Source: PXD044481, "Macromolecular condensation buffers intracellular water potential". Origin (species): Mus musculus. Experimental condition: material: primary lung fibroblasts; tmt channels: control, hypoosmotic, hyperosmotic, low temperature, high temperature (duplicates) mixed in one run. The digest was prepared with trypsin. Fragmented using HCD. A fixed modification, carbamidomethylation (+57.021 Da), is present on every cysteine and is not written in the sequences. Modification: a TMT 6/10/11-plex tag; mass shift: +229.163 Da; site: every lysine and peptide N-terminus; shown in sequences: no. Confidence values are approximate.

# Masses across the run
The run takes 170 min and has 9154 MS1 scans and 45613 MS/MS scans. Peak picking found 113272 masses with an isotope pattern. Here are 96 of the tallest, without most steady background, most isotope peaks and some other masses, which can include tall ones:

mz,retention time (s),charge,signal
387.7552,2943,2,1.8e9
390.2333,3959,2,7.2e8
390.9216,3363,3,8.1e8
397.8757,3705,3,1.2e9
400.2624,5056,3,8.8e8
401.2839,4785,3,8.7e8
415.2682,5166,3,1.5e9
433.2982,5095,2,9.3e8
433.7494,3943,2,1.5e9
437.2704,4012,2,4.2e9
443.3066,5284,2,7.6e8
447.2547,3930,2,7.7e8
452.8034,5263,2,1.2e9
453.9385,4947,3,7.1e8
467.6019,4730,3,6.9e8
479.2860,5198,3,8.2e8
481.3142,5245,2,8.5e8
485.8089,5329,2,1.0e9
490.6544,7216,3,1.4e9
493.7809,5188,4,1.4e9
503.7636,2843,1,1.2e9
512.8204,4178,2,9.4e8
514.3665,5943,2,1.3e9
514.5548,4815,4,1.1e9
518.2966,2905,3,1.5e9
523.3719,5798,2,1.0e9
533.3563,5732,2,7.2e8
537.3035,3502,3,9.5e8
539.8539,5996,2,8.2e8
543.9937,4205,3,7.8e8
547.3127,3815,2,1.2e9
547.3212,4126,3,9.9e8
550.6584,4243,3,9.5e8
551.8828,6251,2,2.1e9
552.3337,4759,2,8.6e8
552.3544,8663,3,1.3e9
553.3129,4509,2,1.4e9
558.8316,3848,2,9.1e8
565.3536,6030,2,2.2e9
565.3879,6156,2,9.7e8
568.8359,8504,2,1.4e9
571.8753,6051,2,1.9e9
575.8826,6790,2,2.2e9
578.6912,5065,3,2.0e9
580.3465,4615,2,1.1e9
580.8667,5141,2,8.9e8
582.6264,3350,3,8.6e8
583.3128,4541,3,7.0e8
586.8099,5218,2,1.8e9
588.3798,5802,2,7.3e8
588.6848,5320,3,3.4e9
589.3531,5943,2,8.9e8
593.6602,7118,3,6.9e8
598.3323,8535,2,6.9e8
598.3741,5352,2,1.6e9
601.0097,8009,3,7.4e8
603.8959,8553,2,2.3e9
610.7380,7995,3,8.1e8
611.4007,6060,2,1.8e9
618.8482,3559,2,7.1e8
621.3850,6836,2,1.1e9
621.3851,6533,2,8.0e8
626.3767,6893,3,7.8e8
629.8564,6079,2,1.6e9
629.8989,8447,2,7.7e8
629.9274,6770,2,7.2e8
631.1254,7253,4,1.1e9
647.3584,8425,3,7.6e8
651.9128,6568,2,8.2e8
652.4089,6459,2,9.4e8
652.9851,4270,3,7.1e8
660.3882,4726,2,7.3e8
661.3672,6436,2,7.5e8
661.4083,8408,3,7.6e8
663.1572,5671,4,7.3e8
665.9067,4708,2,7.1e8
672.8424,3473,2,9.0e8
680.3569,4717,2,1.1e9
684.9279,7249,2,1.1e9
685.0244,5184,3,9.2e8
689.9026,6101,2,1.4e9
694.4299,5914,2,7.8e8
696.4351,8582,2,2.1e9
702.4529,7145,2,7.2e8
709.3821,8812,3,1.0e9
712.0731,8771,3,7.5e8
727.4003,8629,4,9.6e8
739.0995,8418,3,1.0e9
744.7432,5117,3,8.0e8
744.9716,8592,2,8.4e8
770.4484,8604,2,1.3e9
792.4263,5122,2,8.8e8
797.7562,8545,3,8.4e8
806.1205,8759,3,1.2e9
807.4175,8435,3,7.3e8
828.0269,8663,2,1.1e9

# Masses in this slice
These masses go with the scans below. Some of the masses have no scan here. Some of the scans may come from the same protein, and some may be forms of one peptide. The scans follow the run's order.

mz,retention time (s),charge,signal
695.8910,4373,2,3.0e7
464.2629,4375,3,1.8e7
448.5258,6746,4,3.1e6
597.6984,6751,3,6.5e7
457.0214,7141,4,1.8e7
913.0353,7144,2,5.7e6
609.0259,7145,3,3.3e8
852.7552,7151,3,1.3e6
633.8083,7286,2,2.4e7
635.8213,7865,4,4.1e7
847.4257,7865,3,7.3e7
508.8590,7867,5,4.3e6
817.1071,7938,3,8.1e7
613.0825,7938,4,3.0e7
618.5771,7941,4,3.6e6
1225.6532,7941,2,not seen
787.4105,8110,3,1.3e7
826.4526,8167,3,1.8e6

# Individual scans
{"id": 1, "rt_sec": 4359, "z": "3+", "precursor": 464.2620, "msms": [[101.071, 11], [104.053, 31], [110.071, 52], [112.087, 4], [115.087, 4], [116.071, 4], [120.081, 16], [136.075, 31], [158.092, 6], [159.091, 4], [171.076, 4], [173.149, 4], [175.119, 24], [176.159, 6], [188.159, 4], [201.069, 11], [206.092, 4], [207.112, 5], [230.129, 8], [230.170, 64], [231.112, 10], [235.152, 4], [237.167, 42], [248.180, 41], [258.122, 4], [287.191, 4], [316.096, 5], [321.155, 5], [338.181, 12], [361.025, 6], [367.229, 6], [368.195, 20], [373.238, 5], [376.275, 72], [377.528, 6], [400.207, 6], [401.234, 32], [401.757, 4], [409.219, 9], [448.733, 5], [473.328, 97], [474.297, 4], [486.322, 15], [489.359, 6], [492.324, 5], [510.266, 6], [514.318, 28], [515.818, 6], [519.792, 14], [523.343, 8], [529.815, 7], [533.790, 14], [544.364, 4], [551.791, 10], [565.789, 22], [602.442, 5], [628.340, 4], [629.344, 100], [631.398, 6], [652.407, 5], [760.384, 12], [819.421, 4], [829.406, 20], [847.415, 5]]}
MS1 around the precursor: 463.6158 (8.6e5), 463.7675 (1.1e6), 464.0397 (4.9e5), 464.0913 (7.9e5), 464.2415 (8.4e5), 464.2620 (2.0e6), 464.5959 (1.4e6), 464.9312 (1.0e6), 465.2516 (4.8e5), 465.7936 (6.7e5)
Matched peaks:
| m/z | ion |
|---|---|
| 376.275 | y1 |
| 473.328 | y2 |
| 237.167 | y2^2+ |
| 544.364 | y3 |
| 631.398 | y4 |
| 287.191 | b1 |
| 401.234 | b2 |
| 514.318 | b3 |
| 629.344 | b4 |
| 760.384 | b5 |
| 847.415 | b6 |
| 829.406 | b6-18 |
| 373.238 | a2 |
| 486.322 | a3 |
| 819.421 | a6 |
| 104.053 | imm(M) |
| 230.170 | tag ion |
Leading candidate: GNLDMSAPK
Posterior probability: 99%

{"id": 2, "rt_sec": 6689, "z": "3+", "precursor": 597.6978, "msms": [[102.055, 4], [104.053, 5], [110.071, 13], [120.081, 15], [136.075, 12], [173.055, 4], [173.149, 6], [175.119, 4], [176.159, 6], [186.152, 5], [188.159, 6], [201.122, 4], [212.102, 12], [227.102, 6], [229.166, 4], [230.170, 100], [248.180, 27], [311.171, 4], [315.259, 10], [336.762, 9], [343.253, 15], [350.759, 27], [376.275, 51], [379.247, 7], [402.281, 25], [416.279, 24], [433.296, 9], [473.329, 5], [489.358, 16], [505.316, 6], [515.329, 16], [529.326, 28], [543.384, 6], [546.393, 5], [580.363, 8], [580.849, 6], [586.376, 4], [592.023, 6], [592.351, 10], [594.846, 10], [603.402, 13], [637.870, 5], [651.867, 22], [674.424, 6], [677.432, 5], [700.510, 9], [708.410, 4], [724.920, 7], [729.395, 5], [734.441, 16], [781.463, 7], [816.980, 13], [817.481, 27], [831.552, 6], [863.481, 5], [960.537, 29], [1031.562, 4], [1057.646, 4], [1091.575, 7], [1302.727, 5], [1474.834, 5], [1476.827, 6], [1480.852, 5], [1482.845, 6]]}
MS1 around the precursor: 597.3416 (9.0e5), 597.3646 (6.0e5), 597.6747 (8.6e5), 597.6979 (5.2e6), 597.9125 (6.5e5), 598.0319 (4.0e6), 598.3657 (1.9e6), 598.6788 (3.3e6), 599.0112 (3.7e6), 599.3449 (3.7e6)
Matched peaks:
| m/z | ion |
|---|---|
| 376.275 | y1 |
| 489.358 | y2 |
| 603.402 | y3 |
| 734.441 | y4 |
| 863.481 | y5 |
| 960.537 | y6 |
| 1091.575 | y7 |
| 724.920 | y8^2+ |
| 343.253 | b1 |
| 700.510 | b2 |
| 350.759 | b2^2+ |
| 831.552 | b3 |
| 416.279 | b3^2+ |
| 1057.646 | b5 |
| 529.326 | b5^2+ |
| 594.846 | b6^2+ |
| 1302.727 | b7 |
| 651.867 | b7^2+ |
| 708.410 | b8^2+ |
| 586.376 | y3-17 |
| 315.259 | a1 |
| 592.023 | p-17^3+ |
| 227.102 | internal PE |
| 102.055 | imm(E) |
| 104.053 | imm(M) |
| 230.170 | tag ion |
Leading candidate: LKMPEMNIK
Posterior probability: 99%

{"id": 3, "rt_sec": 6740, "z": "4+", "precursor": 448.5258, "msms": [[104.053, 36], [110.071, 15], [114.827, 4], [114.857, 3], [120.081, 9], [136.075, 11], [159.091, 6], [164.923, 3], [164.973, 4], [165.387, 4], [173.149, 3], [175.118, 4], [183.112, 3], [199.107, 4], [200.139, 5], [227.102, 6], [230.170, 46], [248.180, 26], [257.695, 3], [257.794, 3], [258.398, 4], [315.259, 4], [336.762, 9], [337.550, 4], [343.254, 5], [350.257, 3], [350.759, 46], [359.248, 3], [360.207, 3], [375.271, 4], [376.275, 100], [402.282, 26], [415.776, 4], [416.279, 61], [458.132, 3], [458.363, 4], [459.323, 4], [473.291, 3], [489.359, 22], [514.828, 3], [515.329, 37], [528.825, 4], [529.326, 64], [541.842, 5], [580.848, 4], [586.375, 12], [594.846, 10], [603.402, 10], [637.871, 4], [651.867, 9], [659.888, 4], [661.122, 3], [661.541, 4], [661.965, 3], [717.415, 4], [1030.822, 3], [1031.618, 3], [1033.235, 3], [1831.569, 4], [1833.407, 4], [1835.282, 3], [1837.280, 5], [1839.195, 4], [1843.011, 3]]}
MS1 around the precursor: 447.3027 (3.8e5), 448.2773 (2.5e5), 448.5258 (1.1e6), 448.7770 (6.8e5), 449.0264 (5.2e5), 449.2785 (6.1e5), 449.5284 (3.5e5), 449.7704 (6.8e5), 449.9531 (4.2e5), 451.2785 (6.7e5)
The same neutral mass as scan 2, in a different charge state. The peaks in common include that scan's b2^2+, b3^2+, b5^2+, b6^2+, b7^2+, y1, y2 and y3.
Matched peaks:
| m/z | ion |
|---|---|
| 376.275 | y1 |
| 489.359 | y2 |
| 603.402 | y3 |
| 343.254 | b1 |
| 350.759 | b2^2+ |
| 416.279 | b3^2+ |
| 529.326 | b5^2+ |
| 594.846 | b6^2+ |
| 651.867 | b7^2+ |
| 359.248 | y1-17 |
| 586.375 | y3-17 |
| 717.415 | y4-17 |
| 315.259 | a1 |
| 199.107 | internal PE-28 |
| 227.102 | internal PE |
| 104.053 | imm(M) |
| 230.170 | tag ion |
Leading candidate: LKMPEMNIK
Posterior probability: 99%

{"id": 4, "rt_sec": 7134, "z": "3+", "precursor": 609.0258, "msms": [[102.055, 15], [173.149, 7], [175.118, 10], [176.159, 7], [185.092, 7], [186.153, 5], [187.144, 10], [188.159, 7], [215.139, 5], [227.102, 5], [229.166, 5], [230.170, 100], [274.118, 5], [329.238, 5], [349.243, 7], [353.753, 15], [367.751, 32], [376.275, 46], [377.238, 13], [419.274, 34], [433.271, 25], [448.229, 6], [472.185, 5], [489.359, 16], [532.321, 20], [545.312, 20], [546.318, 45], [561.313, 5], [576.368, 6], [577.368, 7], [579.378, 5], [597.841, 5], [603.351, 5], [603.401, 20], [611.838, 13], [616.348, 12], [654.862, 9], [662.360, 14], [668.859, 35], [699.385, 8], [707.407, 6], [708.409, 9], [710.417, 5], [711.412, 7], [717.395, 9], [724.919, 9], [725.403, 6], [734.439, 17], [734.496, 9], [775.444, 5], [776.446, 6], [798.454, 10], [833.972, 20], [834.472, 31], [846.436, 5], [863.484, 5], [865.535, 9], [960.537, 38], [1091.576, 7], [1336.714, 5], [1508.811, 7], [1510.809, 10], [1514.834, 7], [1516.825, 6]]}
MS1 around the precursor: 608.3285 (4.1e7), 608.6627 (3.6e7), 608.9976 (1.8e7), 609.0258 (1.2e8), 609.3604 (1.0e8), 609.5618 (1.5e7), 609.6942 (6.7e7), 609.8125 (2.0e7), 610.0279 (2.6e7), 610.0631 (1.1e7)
Matched peaks:
| m/z | ion |
|---|---|
| 376.275 | y1 |
| 489.359 | y2 |
| 603.401 | y3 |
| 734.439 | y4 |
| 863.484 | y5 |
| 960.537 | y6 |
| 1091.576 | y7 |
| 724.919 | y8^2+ |
| 377.238 | b1 |
| 734.496 | b2 |
| 367.751 | b2^2+ |
| 865.535 | b3 |
| 433.271 | b3^2+ |
| 546.318 | b5^2+ |
| 611.838 | b6^2+ |
| 1336.714 | b7 |
| 668.859 | b7^2+ |
| 725.403 | b8^2+ |
| 349.243 | a1 |
| 603.351 | p-17^3+ |
| 227.102 | internal PE |
| 472.185 | internal PEMN |
| 102.055 | imm(E) |
| 230.170 | tag ion |
Leading candidate: FKMPEMNIK
Posterior probability: 99%
Likely interfering peptide: VTDATETTITISWR (3+, m/z 608.33): y1 175.118, y3 448.229, b3 545.312, y4 561.313, b4 616.348, y5 662.360, b5 717.395, y6 775.444, b6 846.436

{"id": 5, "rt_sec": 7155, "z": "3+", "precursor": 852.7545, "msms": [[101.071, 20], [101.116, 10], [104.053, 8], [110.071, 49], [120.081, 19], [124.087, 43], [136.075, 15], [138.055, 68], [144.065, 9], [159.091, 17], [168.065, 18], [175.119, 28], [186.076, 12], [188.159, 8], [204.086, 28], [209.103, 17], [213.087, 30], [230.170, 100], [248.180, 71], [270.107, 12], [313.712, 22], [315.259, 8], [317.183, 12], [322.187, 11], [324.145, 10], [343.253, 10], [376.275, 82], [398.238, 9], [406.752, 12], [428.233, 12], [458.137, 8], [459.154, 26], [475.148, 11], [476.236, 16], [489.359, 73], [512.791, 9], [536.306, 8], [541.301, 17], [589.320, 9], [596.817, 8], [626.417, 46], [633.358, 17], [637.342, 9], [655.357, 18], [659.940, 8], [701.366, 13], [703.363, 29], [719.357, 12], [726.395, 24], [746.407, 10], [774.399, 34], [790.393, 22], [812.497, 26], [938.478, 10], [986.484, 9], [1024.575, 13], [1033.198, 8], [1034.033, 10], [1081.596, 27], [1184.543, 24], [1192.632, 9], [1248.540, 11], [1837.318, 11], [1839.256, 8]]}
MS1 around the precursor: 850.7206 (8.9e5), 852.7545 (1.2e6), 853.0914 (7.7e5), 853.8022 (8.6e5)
Matched peaks:
| m/z | ion |
|---|---|
| 376.275 | y1 |
| 489.359 | y2 |
| 626.417 | y3 |
| 313.712 | y3^2+ |
| 812.497 | y4 |
| 406.752 | y4^2+ |
| 1024.575 | y6 |
| 512.791 | y6^2+ |
| 1081.596 | y7 |
| 541.301 | y7^2+ |
| 476.236 | b2 |
| 589.320 | b3 |
| 703.363 | b4 |
| 774.399 | b5 |
| 986.484 | b7 |
| 1248.540 | b9 |
| 398.238 | y4-17^2+ |
| 1192.632 | y8-17 |
| 596.817 | y8-17^2+ |
| 1184.543 | b9-64 |
| 746.407 | a5 |
| 270.107 | internal GPD |
| 475.148 | internal PDM[Oxidation]D |
| 101.071 | imm(Q) |
| 104.053 | imm(M) |
| 110.071 | imm(H) |
| 159.091 | imm(W) |
| 230.170 | tag ion |
Leading candidate: MDINAPDM[Oxidation]DVQGPDWHLK
Posterior probability: 99%

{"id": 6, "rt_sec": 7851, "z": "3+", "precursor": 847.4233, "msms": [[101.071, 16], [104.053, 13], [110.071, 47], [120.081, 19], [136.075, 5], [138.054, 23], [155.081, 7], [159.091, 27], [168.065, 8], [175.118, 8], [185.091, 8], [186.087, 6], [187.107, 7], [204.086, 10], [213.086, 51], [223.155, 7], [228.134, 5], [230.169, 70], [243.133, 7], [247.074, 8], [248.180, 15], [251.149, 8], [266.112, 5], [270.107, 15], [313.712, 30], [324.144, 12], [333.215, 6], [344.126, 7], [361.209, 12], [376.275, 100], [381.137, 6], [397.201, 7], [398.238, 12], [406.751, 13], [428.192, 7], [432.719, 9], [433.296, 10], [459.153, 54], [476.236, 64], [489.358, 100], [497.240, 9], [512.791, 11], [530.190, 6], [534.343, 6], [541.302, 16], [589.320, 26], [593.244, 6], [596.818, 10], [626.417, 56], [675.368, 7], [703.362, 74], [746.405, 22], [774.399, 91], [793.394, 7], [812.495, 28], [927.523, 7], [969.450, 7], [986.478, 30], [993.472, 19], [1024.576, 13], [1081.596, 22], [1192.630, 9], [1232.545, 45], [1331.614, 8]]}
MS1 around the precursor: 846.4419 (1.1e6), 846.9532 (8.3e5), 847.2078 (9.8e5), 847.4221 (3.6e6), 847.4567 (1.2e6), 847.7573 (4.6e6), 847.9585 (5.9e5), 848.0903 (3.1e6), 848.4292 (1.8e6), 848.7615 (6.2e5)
Against scan 5, the neutral mass is about 15.99 Da lighter. Recurring here: that scan's y3, y3^2+, y4, y4^2+, y6, y6^2+, y7 and y7^2+. Shifted by that mass: that scan's b9 to 1232.545.
Matched peaks:
| m/z | ion |
|---|---|
| 376.275 | y1 |
| 489.358 | y2 |
| 626.417 | y3 |
| 313.712 | y3^2+ |
| 812.495 | y4 |
| 406.751 | y4^2+ |
| 927.523 | y5 |
| 1024.576 | y6 |
| 512.791 | y6^2+ |
| 1081.596 | y7 |
| 541.302 | y7^2+ |
| 361.209 | b1 |
| 476.236 | b2 |
| 589.320 | b3 |
| 703.362 | b4 |
| 774.399 | b5 |
| 986.478 | b7 |
| 1232.545 | b9 |
| 1331.614 | b10 |
| 398.238 | y4-17^2+ |
| 1192.630 | y8-17 |
| 596.818 | y8-17^2+ |
| 969.450 | b7-17 |
| 333.215 | a1 |
| 675.368 | a4 |
| 746.405 | a5 |
| 155.081 | internal GP |
| 185.091 | internal PD-28 |
| 186.087 | internal NA |
| 213.086 | internal PD |
| 223.155 | internal HL-28 |
| 228.134 | internal IN |
| 247.074 | internal DM |
| 251.149 | internal HL |
| 270.107 | internal GPD |
| 324.144 | internal WH |
| 344.126 | internal PDM |
| 459.153 | internal PDMD |
| 101.071 | imm(Q) |
| 104.053 | imm(M) |
| 110.071 | imm(H) |
| 159.091 | imm(W) |
| 230.169 | tag ion |
Leading candidate: MDINAPDMDVQGPDWHLK
Posterior probability: 99%

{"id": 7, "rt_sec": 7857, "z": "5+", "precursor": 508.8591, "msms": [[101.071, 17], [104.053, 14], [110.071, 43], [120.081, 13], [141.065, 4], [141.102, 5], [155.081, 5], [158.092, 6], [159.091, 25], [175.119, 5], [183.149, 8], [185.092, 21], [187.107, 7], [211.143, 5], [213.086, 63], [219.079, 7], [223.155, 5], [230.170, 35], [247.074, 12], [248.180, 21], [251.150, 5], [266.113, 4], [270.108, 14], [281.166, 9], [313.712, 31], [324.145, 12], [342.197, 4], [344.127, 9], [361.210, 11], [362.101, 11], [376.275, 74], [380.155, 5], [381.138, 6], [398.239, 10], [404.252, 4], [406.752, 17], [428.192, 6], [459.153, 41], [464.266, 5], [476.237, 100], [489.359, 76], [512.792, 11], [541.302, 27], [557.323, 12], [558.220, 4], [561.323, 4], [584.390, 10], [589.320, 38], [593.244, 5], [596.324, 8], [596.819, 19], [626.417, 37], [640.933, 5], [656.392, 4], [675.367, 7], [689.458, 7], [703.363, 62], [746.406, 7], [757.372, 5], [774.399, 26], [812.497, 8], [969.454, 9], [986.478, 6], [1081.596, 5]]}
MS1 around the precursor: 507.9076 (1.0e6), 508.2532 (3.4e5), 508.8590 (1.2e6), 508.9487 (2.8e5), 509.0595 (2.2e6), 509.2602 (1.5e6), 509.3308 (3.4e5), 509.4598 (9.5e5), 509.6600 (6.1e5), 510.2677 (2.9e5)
The same neutral mass as scan 6, at another charge and at about the same time. Shared peaks include that scan's y2, y3, y3^2+, y4, y4^2+, y6^2+, y7 and y7^2+.
Matched peaks:
| m/z | ion |
|---|---|
| 376.275 | y1 |
| 489.359 | y2 |
| 626.417 | y3 |
| 313.712 | y3^2+ |
| 812.497 | y4 |
| 406.752 | y4^2+ |
| 464.266 | y5^2+ |
| 512.792 | y6^2+ |
| 342.197 | y6^3+ |
| 1081.596 | y7 |
| 541.302 | y7^2+ |
| 361.210 | b1 |
| 476.237 | b2 |
| 589.320 | b3 |
| 703.363 | b4 |
| 774.399 | b5 |
| 986.478 | b7 |
| 398.239 | y4-17^2+ |
| 596.324 | y8-18^2+ |
| 596.819 | y8-17^2+ |
| 757.372 | b5-17 |
| 969.454 | b7-17 |
| 561.323 | a3 |
| 675.367 | a4 |
| 746.406 | a5 |
| 155.081 | internal GP |
| 185.092 | internal PD-28 |
| 213.086 | internal PD |
| 219.079 | internal DM-28 |
| 223.155 | internal HL-28 |
| 247.074 | internal DM |
| 251.150 | internal HL |
| 270.108 | internal GPD |
| 324.145 | internal WH |
| 344.127 | internal PDM |
| 362.101 | internal DMD |
| 459.153 | internal PDMD |
| 558.220 | internal PDMDV |
| 101.071 | imm(Q) |
| 104.053 | imm(M) |
| 110.071 | imm(H) |
| 159.091 | imm(W) |
| 230.170 | tag ion |
Leading candidate: MDINAPDMDVQGPDWHLK
Posterior probability: 99%

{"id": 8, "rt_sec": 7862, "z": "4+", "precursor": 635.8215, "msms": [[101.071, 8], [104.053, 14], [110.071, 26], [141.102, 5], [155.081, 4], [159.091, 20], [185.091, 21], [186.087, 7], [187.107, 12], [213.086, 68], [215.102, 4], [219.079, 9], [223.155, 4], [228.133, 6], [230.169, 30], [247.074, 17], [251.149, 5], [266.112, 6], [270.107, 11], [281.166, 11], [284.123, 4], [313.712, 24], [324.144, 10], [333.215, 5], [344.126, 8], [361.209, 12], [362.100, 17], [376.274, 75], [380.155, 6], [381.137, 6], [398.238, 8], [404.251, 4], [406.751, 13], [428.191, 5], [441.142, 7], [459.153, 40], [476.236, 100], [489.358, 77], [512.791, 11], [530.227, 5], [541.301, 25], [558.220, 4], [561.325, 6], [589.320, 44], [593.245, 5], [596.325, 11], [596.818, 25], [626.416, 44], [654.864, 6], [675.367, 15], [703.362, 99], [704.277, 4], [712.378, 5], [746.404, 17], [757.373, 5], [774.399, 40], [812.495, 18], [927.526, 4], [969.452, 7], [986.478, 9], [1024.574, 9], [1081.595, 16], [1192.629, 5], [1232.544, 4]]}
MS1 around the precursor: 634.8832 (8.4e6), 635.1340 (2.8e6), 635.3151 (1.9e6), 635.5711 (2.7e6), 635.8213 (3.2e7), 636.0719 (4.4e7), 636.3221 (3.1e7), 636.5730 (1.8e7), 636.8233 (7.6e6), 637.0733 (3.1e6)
Same neutral mass as scan 7, at another charge and at about the same time. Recurring here: that scan's y2, y3, y3^2+, y4, y4^2+, y6^2+, y7 and y7^2+.
Matched peaks:
| m/z | ion |
|---|---|
| 376.274 | y1 |
| 489.358 | y2 |
| 626.416 | y3 |
| 313.712 | y3^2+ |
| 812.495 | y4 |
| 406.751 | y4^2+ |
| 927.526 | y5 |
| 1024.574 | y6 |
| 512.791 | y6^2+ |
| 1081.595 | y7 |
| 541.301 | y7^2+ |
| 654.864 | y9^2+ |
| 712.378 | y10^2+ |
| 361.209 | b1 |
| 476.236 | b2 |
| 589.320 | b3 |
| 703.362 | b4 |
| 774.399 | b5 |
| 986.478 | b7 |
| 1232.544 | b9 |
| 398.238 | y4-17^2+ |
| 1192.629 | y8-17 |
| 596.325 | y8-18^2+ |
| 596.818 | y8-17^2+ |
| 757.373 | b5-17 |
| 969.452 | b7-17 |
| 333.215 | a1 |
| 561.325 | a3 |
| 675.367 | a4 |
| 746.404 | a5 |
| 155.081 | internal GP |
| 185.091 | internal PD-28 |
| 186.087 | internal NA |
| 187.107 | internal DV-28 |
| 213.086 | internal PD |
| 215.102 | internal DV |
| 219.079 | internal DM-28 |
| 223.155 | internal HL-28 |
| 228.133 | internal IN |
| 247.074 | internal DM |
| 251.149 | internal HL |
| 270.107 | internal GPD |
| 284.123 | internal APD |
| 324.144 | internal WH |
| 344.126 | internal PDM |
| 362.100 | internal DMD |
| 459.153 | internal PDMD |
| 558.220 | internal PDMDV |
| 101.071 | imm(Q) |
| 104.053 | imm(M) |
| 110.071 | imm(H) |
| 159.091 | imm(W) |
| 230.169 | tag ion |
Leading candidate: MDINAPDMDVQGPDWHLK
Posterior probability: 99%

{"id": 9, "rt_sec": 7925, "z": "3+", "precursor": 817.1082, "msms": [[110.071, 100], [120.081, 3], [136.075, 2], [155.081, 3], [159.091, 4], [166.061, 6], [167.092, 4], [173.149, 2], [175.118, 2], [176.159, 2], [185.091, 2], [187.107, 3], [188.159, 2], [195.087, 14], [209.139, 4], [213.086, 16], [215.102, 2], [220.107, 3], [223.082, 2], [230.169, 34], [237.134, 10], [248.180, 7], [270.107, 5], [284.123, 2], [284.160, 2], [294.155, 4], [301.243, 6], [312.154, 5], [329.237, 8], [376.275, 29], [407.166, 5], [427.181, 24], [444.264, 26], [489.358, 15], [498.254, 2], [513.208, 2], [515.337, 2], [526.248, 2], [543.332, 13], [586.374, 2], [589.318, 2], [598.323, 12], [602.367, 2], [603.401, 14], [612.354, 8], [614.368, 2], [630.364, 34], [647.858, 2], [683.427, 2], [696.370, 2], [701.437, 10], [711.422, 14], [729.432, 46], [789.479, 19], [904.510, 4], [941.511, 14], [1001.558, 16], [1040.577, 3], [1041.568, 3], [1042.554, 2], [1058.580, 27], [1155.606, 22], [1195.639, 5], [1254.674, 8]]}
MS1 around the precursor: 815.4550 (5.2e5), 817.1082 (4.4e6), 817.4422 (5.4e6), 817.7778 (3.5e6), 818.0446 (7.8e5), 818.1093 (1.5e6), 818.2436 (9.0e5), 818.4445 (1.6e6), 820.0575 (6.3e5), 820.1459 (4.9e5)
Matched peaks:
| m/z | ion |
|---|---|
| 376.275 | y1 |
| 489.358 | y2 |
| 603.401 | y3 |
| 789.479 | y4 |
| 904.510 | y5 |
| 1001.558 | y6 |
| 1058.580 | y7 |
| 1195.639 | y8 |
| 598.323 | y8^2+ |
| 647.858 | y9^2+ |
| 329.237 | b1 |
| 444.264 | b2 |
| 543.332 | b3 |
| 630.364 | b4 |
| 729.432 | b5 |
| 941.511 | b7 |
| 1040.577 | b8 |
| 1155.606 | b9 |
| 1254.674 | b10 |
| 696.370 | b11^2+ |
| 586.374 | y3-17 |
| 589.318 | y8-18^2+ |
| 612.354 | b4-18 |
| 711.422 | b5-18 |
| 301.243 | a1 |
| 515.337 | a3 |
| 602.367 | a4 |
| 701.437 | a5 |
| 155.081 | internal GP |
| 167.092 | internal HG-28 |
| 185.091 | internal PD-28 |
| 187.107 | internal VS |
| 195.087 | internal HG |
| 209.139 | internal VH-28 |
| 213.086 | internal PD |
| 215.102 | internal DV |
| 237.134 | internal VH |
| 270.107 | internal GPD |
| 284.160 | internal SVP |
| 294.155 | internal VHG |
| 312.154 | internal VPD |
| 407.166 | internal HGPD |
| 427.181 | internal PDVD |
| 513.208 | internal PDWN |
| 526.248 | internal PDVDV |
| 110.071 | imm(H) |
| 159.091 | imm(W) |
| 230.169 | tag ion |
Leading candidate: VDVSVPDVDVHGPDWNLK
Posterior probability: 99%

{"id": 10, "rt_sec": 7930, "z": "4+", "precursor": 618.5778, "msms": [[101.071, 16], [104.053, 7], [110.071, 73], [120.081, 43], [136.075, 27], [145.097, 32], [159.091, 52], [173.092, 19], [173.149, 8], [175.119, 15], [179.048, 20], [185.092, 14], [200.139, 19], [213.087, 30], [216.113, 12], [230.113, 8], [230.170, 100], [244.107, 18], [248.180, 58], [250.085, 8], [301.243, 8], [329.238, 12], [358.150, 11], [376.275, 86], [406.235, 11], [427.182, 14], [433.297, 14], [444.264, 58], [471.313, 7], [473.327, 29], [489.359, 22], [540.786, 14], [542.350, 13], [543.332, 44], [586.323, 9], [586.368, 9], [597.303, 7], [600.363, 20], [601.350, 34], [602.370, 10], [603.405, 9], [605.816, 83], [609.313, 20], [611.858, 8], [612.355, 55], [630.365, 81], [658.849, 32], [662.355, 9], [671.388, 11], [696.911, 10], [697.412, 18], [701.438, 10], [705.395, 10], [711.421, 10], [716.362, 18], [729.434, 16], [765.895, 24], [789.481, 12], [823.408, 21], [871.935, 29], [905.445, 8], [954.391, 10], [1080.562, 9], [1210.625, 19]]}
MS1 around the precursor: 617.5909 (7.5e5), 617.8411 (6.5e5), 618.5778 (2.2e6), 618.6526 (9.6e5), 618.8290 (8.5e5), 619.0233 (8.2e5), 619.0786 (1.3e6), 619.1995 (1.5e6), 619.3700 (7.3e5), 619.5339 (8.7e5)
Against scan 9, the neutral mass is about 21.98 Da heavier. The peaks in common include scan 9's b2, b3, b4, b5, y1, y2, y3 and y4. Shifted by that mass, divided by the ion's charge: that scan's y7 to 1080.562, y8^2+ to 609.313, y9^2+ to 658.849.
Matched peaks:
| m/z | ion |
|---|---|
| 376.275 | y1 |
| 489.359 | y2 |
| 603.405 | y3 |
| 789.481 | y4 |
| 1080.562 | y7 |
| 540.786 | y7^2+ |
| 609.313 | y8^2+ |
| 658.849 | y9^2+ |
| 716.362 | y10^2+ |
| 765.895 | y11^2+ |
| 823.408 | y12^2+ |
| 871.935 | y13^2+ |
| 329.238 | b1 |
| 444.264 | b2 |
| 543.332 | b3 |
| 630.365 | b4 |
| 729.434 | b5 |
| 612.355 | b4-18 |
| 711.421 | b5-18 |
| 301.243 | a1 |
| 602.370 | a4 |
| 701.438 | a5 |
| 185.092 | internal PD-28 |
| 213.087 | internal PD |
| 427.182 | internal PDVD |
| 110.071 | imm(H) |
| 159.091 | imm(W) |
| 230.170 | tag ion |
Leading candidate: VDVSVPDVDVHGPDWNLK plus a sodium ion in place of a proton (+21.982 Da), site not determined
Posterior probability: 90%

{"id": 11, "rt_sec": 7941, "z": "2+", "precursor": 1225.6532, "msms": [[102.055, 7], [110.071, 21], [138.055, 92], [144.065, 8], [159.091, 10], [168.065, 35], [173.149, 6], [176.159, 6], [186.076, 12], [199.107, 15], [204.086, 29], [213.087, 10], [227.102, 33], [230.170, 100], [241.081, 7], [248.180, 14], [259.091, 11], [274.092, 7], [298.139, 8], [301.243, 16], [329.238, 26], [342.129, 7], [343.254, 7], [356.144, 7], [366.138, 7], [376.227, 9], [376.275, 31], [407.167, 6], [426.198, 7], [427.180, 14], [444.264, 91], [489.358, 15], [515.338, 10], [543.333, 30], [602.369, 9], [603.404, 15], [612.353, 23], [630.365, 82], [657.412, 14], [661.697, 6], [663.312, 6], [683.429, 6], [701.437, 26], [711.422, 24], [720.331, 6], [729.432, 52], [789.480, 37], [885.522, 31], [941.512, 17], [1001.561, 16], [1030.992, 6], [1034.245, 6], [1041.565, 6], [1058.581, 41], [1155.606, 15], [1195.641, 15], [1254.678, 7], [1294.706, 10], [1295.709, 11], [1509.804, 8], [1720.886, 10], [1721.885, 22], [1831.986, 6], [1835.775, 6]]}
Matched peaks:
| m/z | ion |
|---|---|
| 376.275 | y1 |
| 489.358 | y2 |
| 603.404 | y3 |
| 789.480 | y4 |
| 1001.561 | y6 |
| 1058.581 | y7 |
| 1195.641 | y8 |
| 1294.706 | y9 |
| 1720.886 | y13 |
| 329.238 | b1 |
| 444.264 | b2 |
| 543.333 | b3 |
| 630.365 | b4 |
| 729.432 | b5 |
| 941.512 | b7 |
| 1155.606 | b9 |
| 1254.678 | b10 |
| 612.353 | b4-18 |
| 711.422 | b5-18 |
| 301.243 | a1 |
| 515.338 | a3 |
| 602.369 | a4 |
| 701.437 | a5 |
| 213.087 | internal PD |
| 407.167 | internal HGPD |
| 427.180 | internal PDVD |
| 663.312 | internal PDVDVH |
| 110.071 | imm(H) |
| 159.091 | imm(W) |
| 230.170 | tag ion |
| 1295.709 | y9 13C |
| 1721.885 | y13 13C |
Leading candidate: VDVSVPDVDVHGPDWNLK selected as M+1
Posterior probability: 99%

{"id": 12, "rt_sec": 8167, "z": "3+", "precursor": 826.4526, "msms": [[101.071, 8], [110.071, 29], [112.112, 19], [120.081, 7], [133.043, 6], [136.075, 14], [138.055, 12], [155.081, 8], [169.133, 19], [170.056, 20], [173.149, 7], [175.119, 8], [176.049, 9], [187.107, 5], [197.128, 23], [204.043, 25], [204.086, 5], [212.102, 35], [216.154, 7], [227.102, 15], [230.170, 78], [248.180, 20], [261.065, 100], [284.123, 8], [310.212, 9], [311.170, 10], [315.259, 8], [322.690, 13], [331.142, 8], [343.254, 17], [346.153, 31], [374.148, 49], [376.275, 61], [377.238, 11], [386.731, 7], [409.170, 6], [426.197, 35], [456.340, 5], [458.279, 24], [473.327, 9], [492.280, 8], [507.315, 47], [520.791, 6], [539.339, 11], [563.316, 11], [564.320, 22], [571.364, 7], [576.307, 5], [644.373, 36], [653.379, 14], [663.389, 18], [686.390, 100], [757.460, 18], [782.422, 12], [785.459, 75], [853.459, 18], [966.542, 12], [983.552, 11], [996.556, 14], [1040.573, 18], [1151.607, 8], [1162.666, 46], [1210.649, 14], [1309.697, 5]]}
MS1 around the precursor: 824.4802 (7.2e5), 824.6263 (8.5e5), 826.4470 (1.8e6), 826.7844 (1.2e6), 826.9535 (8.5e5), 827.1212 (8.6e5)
Matched peaks:
| m/z | ion |
|---|---|
| 376.275 | y1 |
| 507.315 | y2 |
| 644.373 | y3 |
| 322.690 | y3^2+ |
| 757.460 | y4 |
| 983.552 | y6 |
| 492.280 | y6^2+ |
| 1040.573 | y7 |
| 520.791 | y7^2+ |
| 343.254 | b1 |
| 458.279 | b2 |
| 571.364 | b3 |
| 686.390 | b4 |
| 785.459 | b5 |
| 996.556 | b7 |
| 1210.649 | b9 |
| 1151.607 | y8-17 |
| 576.307 | y8-17^2+ |
| 315.259 | a1 |
| 155.081 | internal GP |
| 169.133 | internal VP-28 |
| 197.128 | internal VP |
| 212.102 | internal PN |
| 227.102 | internal PE |
| 284.123 | internal GPE |
| 311.170 | internal VPN |
| 426.197 | internal DVPN |
| 101.071 | imm(Q) |
| 110.071 | imm(H) |
| 230.170 | tag ion |
Leading candidate: LDIDVPNVDVQGPELHMK
Posterior probability: 99%

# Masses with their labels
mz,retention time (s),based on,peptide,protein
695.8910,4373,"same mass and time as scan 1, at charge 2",GNLDMSAPK,Ahnak
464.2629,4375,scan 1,GNLDMSAPK,Ahnak
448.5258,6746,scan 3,LKMPEMNIK,Ahnak
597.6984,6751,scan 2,LKMPEMNIK,Ahnak
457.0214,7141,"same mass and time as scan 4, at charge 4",FKMPEMNIK,Ahnak
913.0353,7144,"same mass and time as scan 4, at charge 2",FKMPEMNIK,Ahnak
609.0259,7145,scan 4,FKMPEMNIK,Ahnak
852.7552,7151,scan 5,MDINAPDM[Oxidation]DVQGPDWHLK,Ahnak
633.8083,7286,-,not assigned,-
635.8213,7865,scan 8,MDINAPDMDVQGPDWHLK,Ahnak
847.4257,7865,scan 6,MDINAPDMDVQGPDWHLK,Ahnak
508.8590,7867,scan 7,MDINAPDMDVQGPDWHLK,Ahnak
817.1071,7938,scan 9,VDVSVPDVDVHGPDWNLK,Ahnak
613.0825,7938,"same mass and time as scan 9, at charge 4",VDVSVPDVDVHGPDWNLK,Ahnak
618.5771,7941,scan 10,VDVSVPDVDVHGPDWNLK + a sodium ion in place of a proton (+21.982 Da) (site open),Ahnak
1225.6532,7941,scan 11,VDVSVPDVDVHGPDWNLK selected as M+1,Ahnak
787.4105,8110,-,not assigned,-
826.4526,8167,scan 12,LDIDVPNVDVQGPELHMK,Ahnak

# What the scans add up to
- Scans 1, 2, 3, 4, 5, 6, 7, 8, 9, 10, 11 and 12: 6 peptides of AHNAK nucleoprotein (Ahnak, E9Q616). These scans cover residues 858-875, 933-941, 979-996, 1082-1090, 1308-1316 and 1359-1376 of its 5656 residues.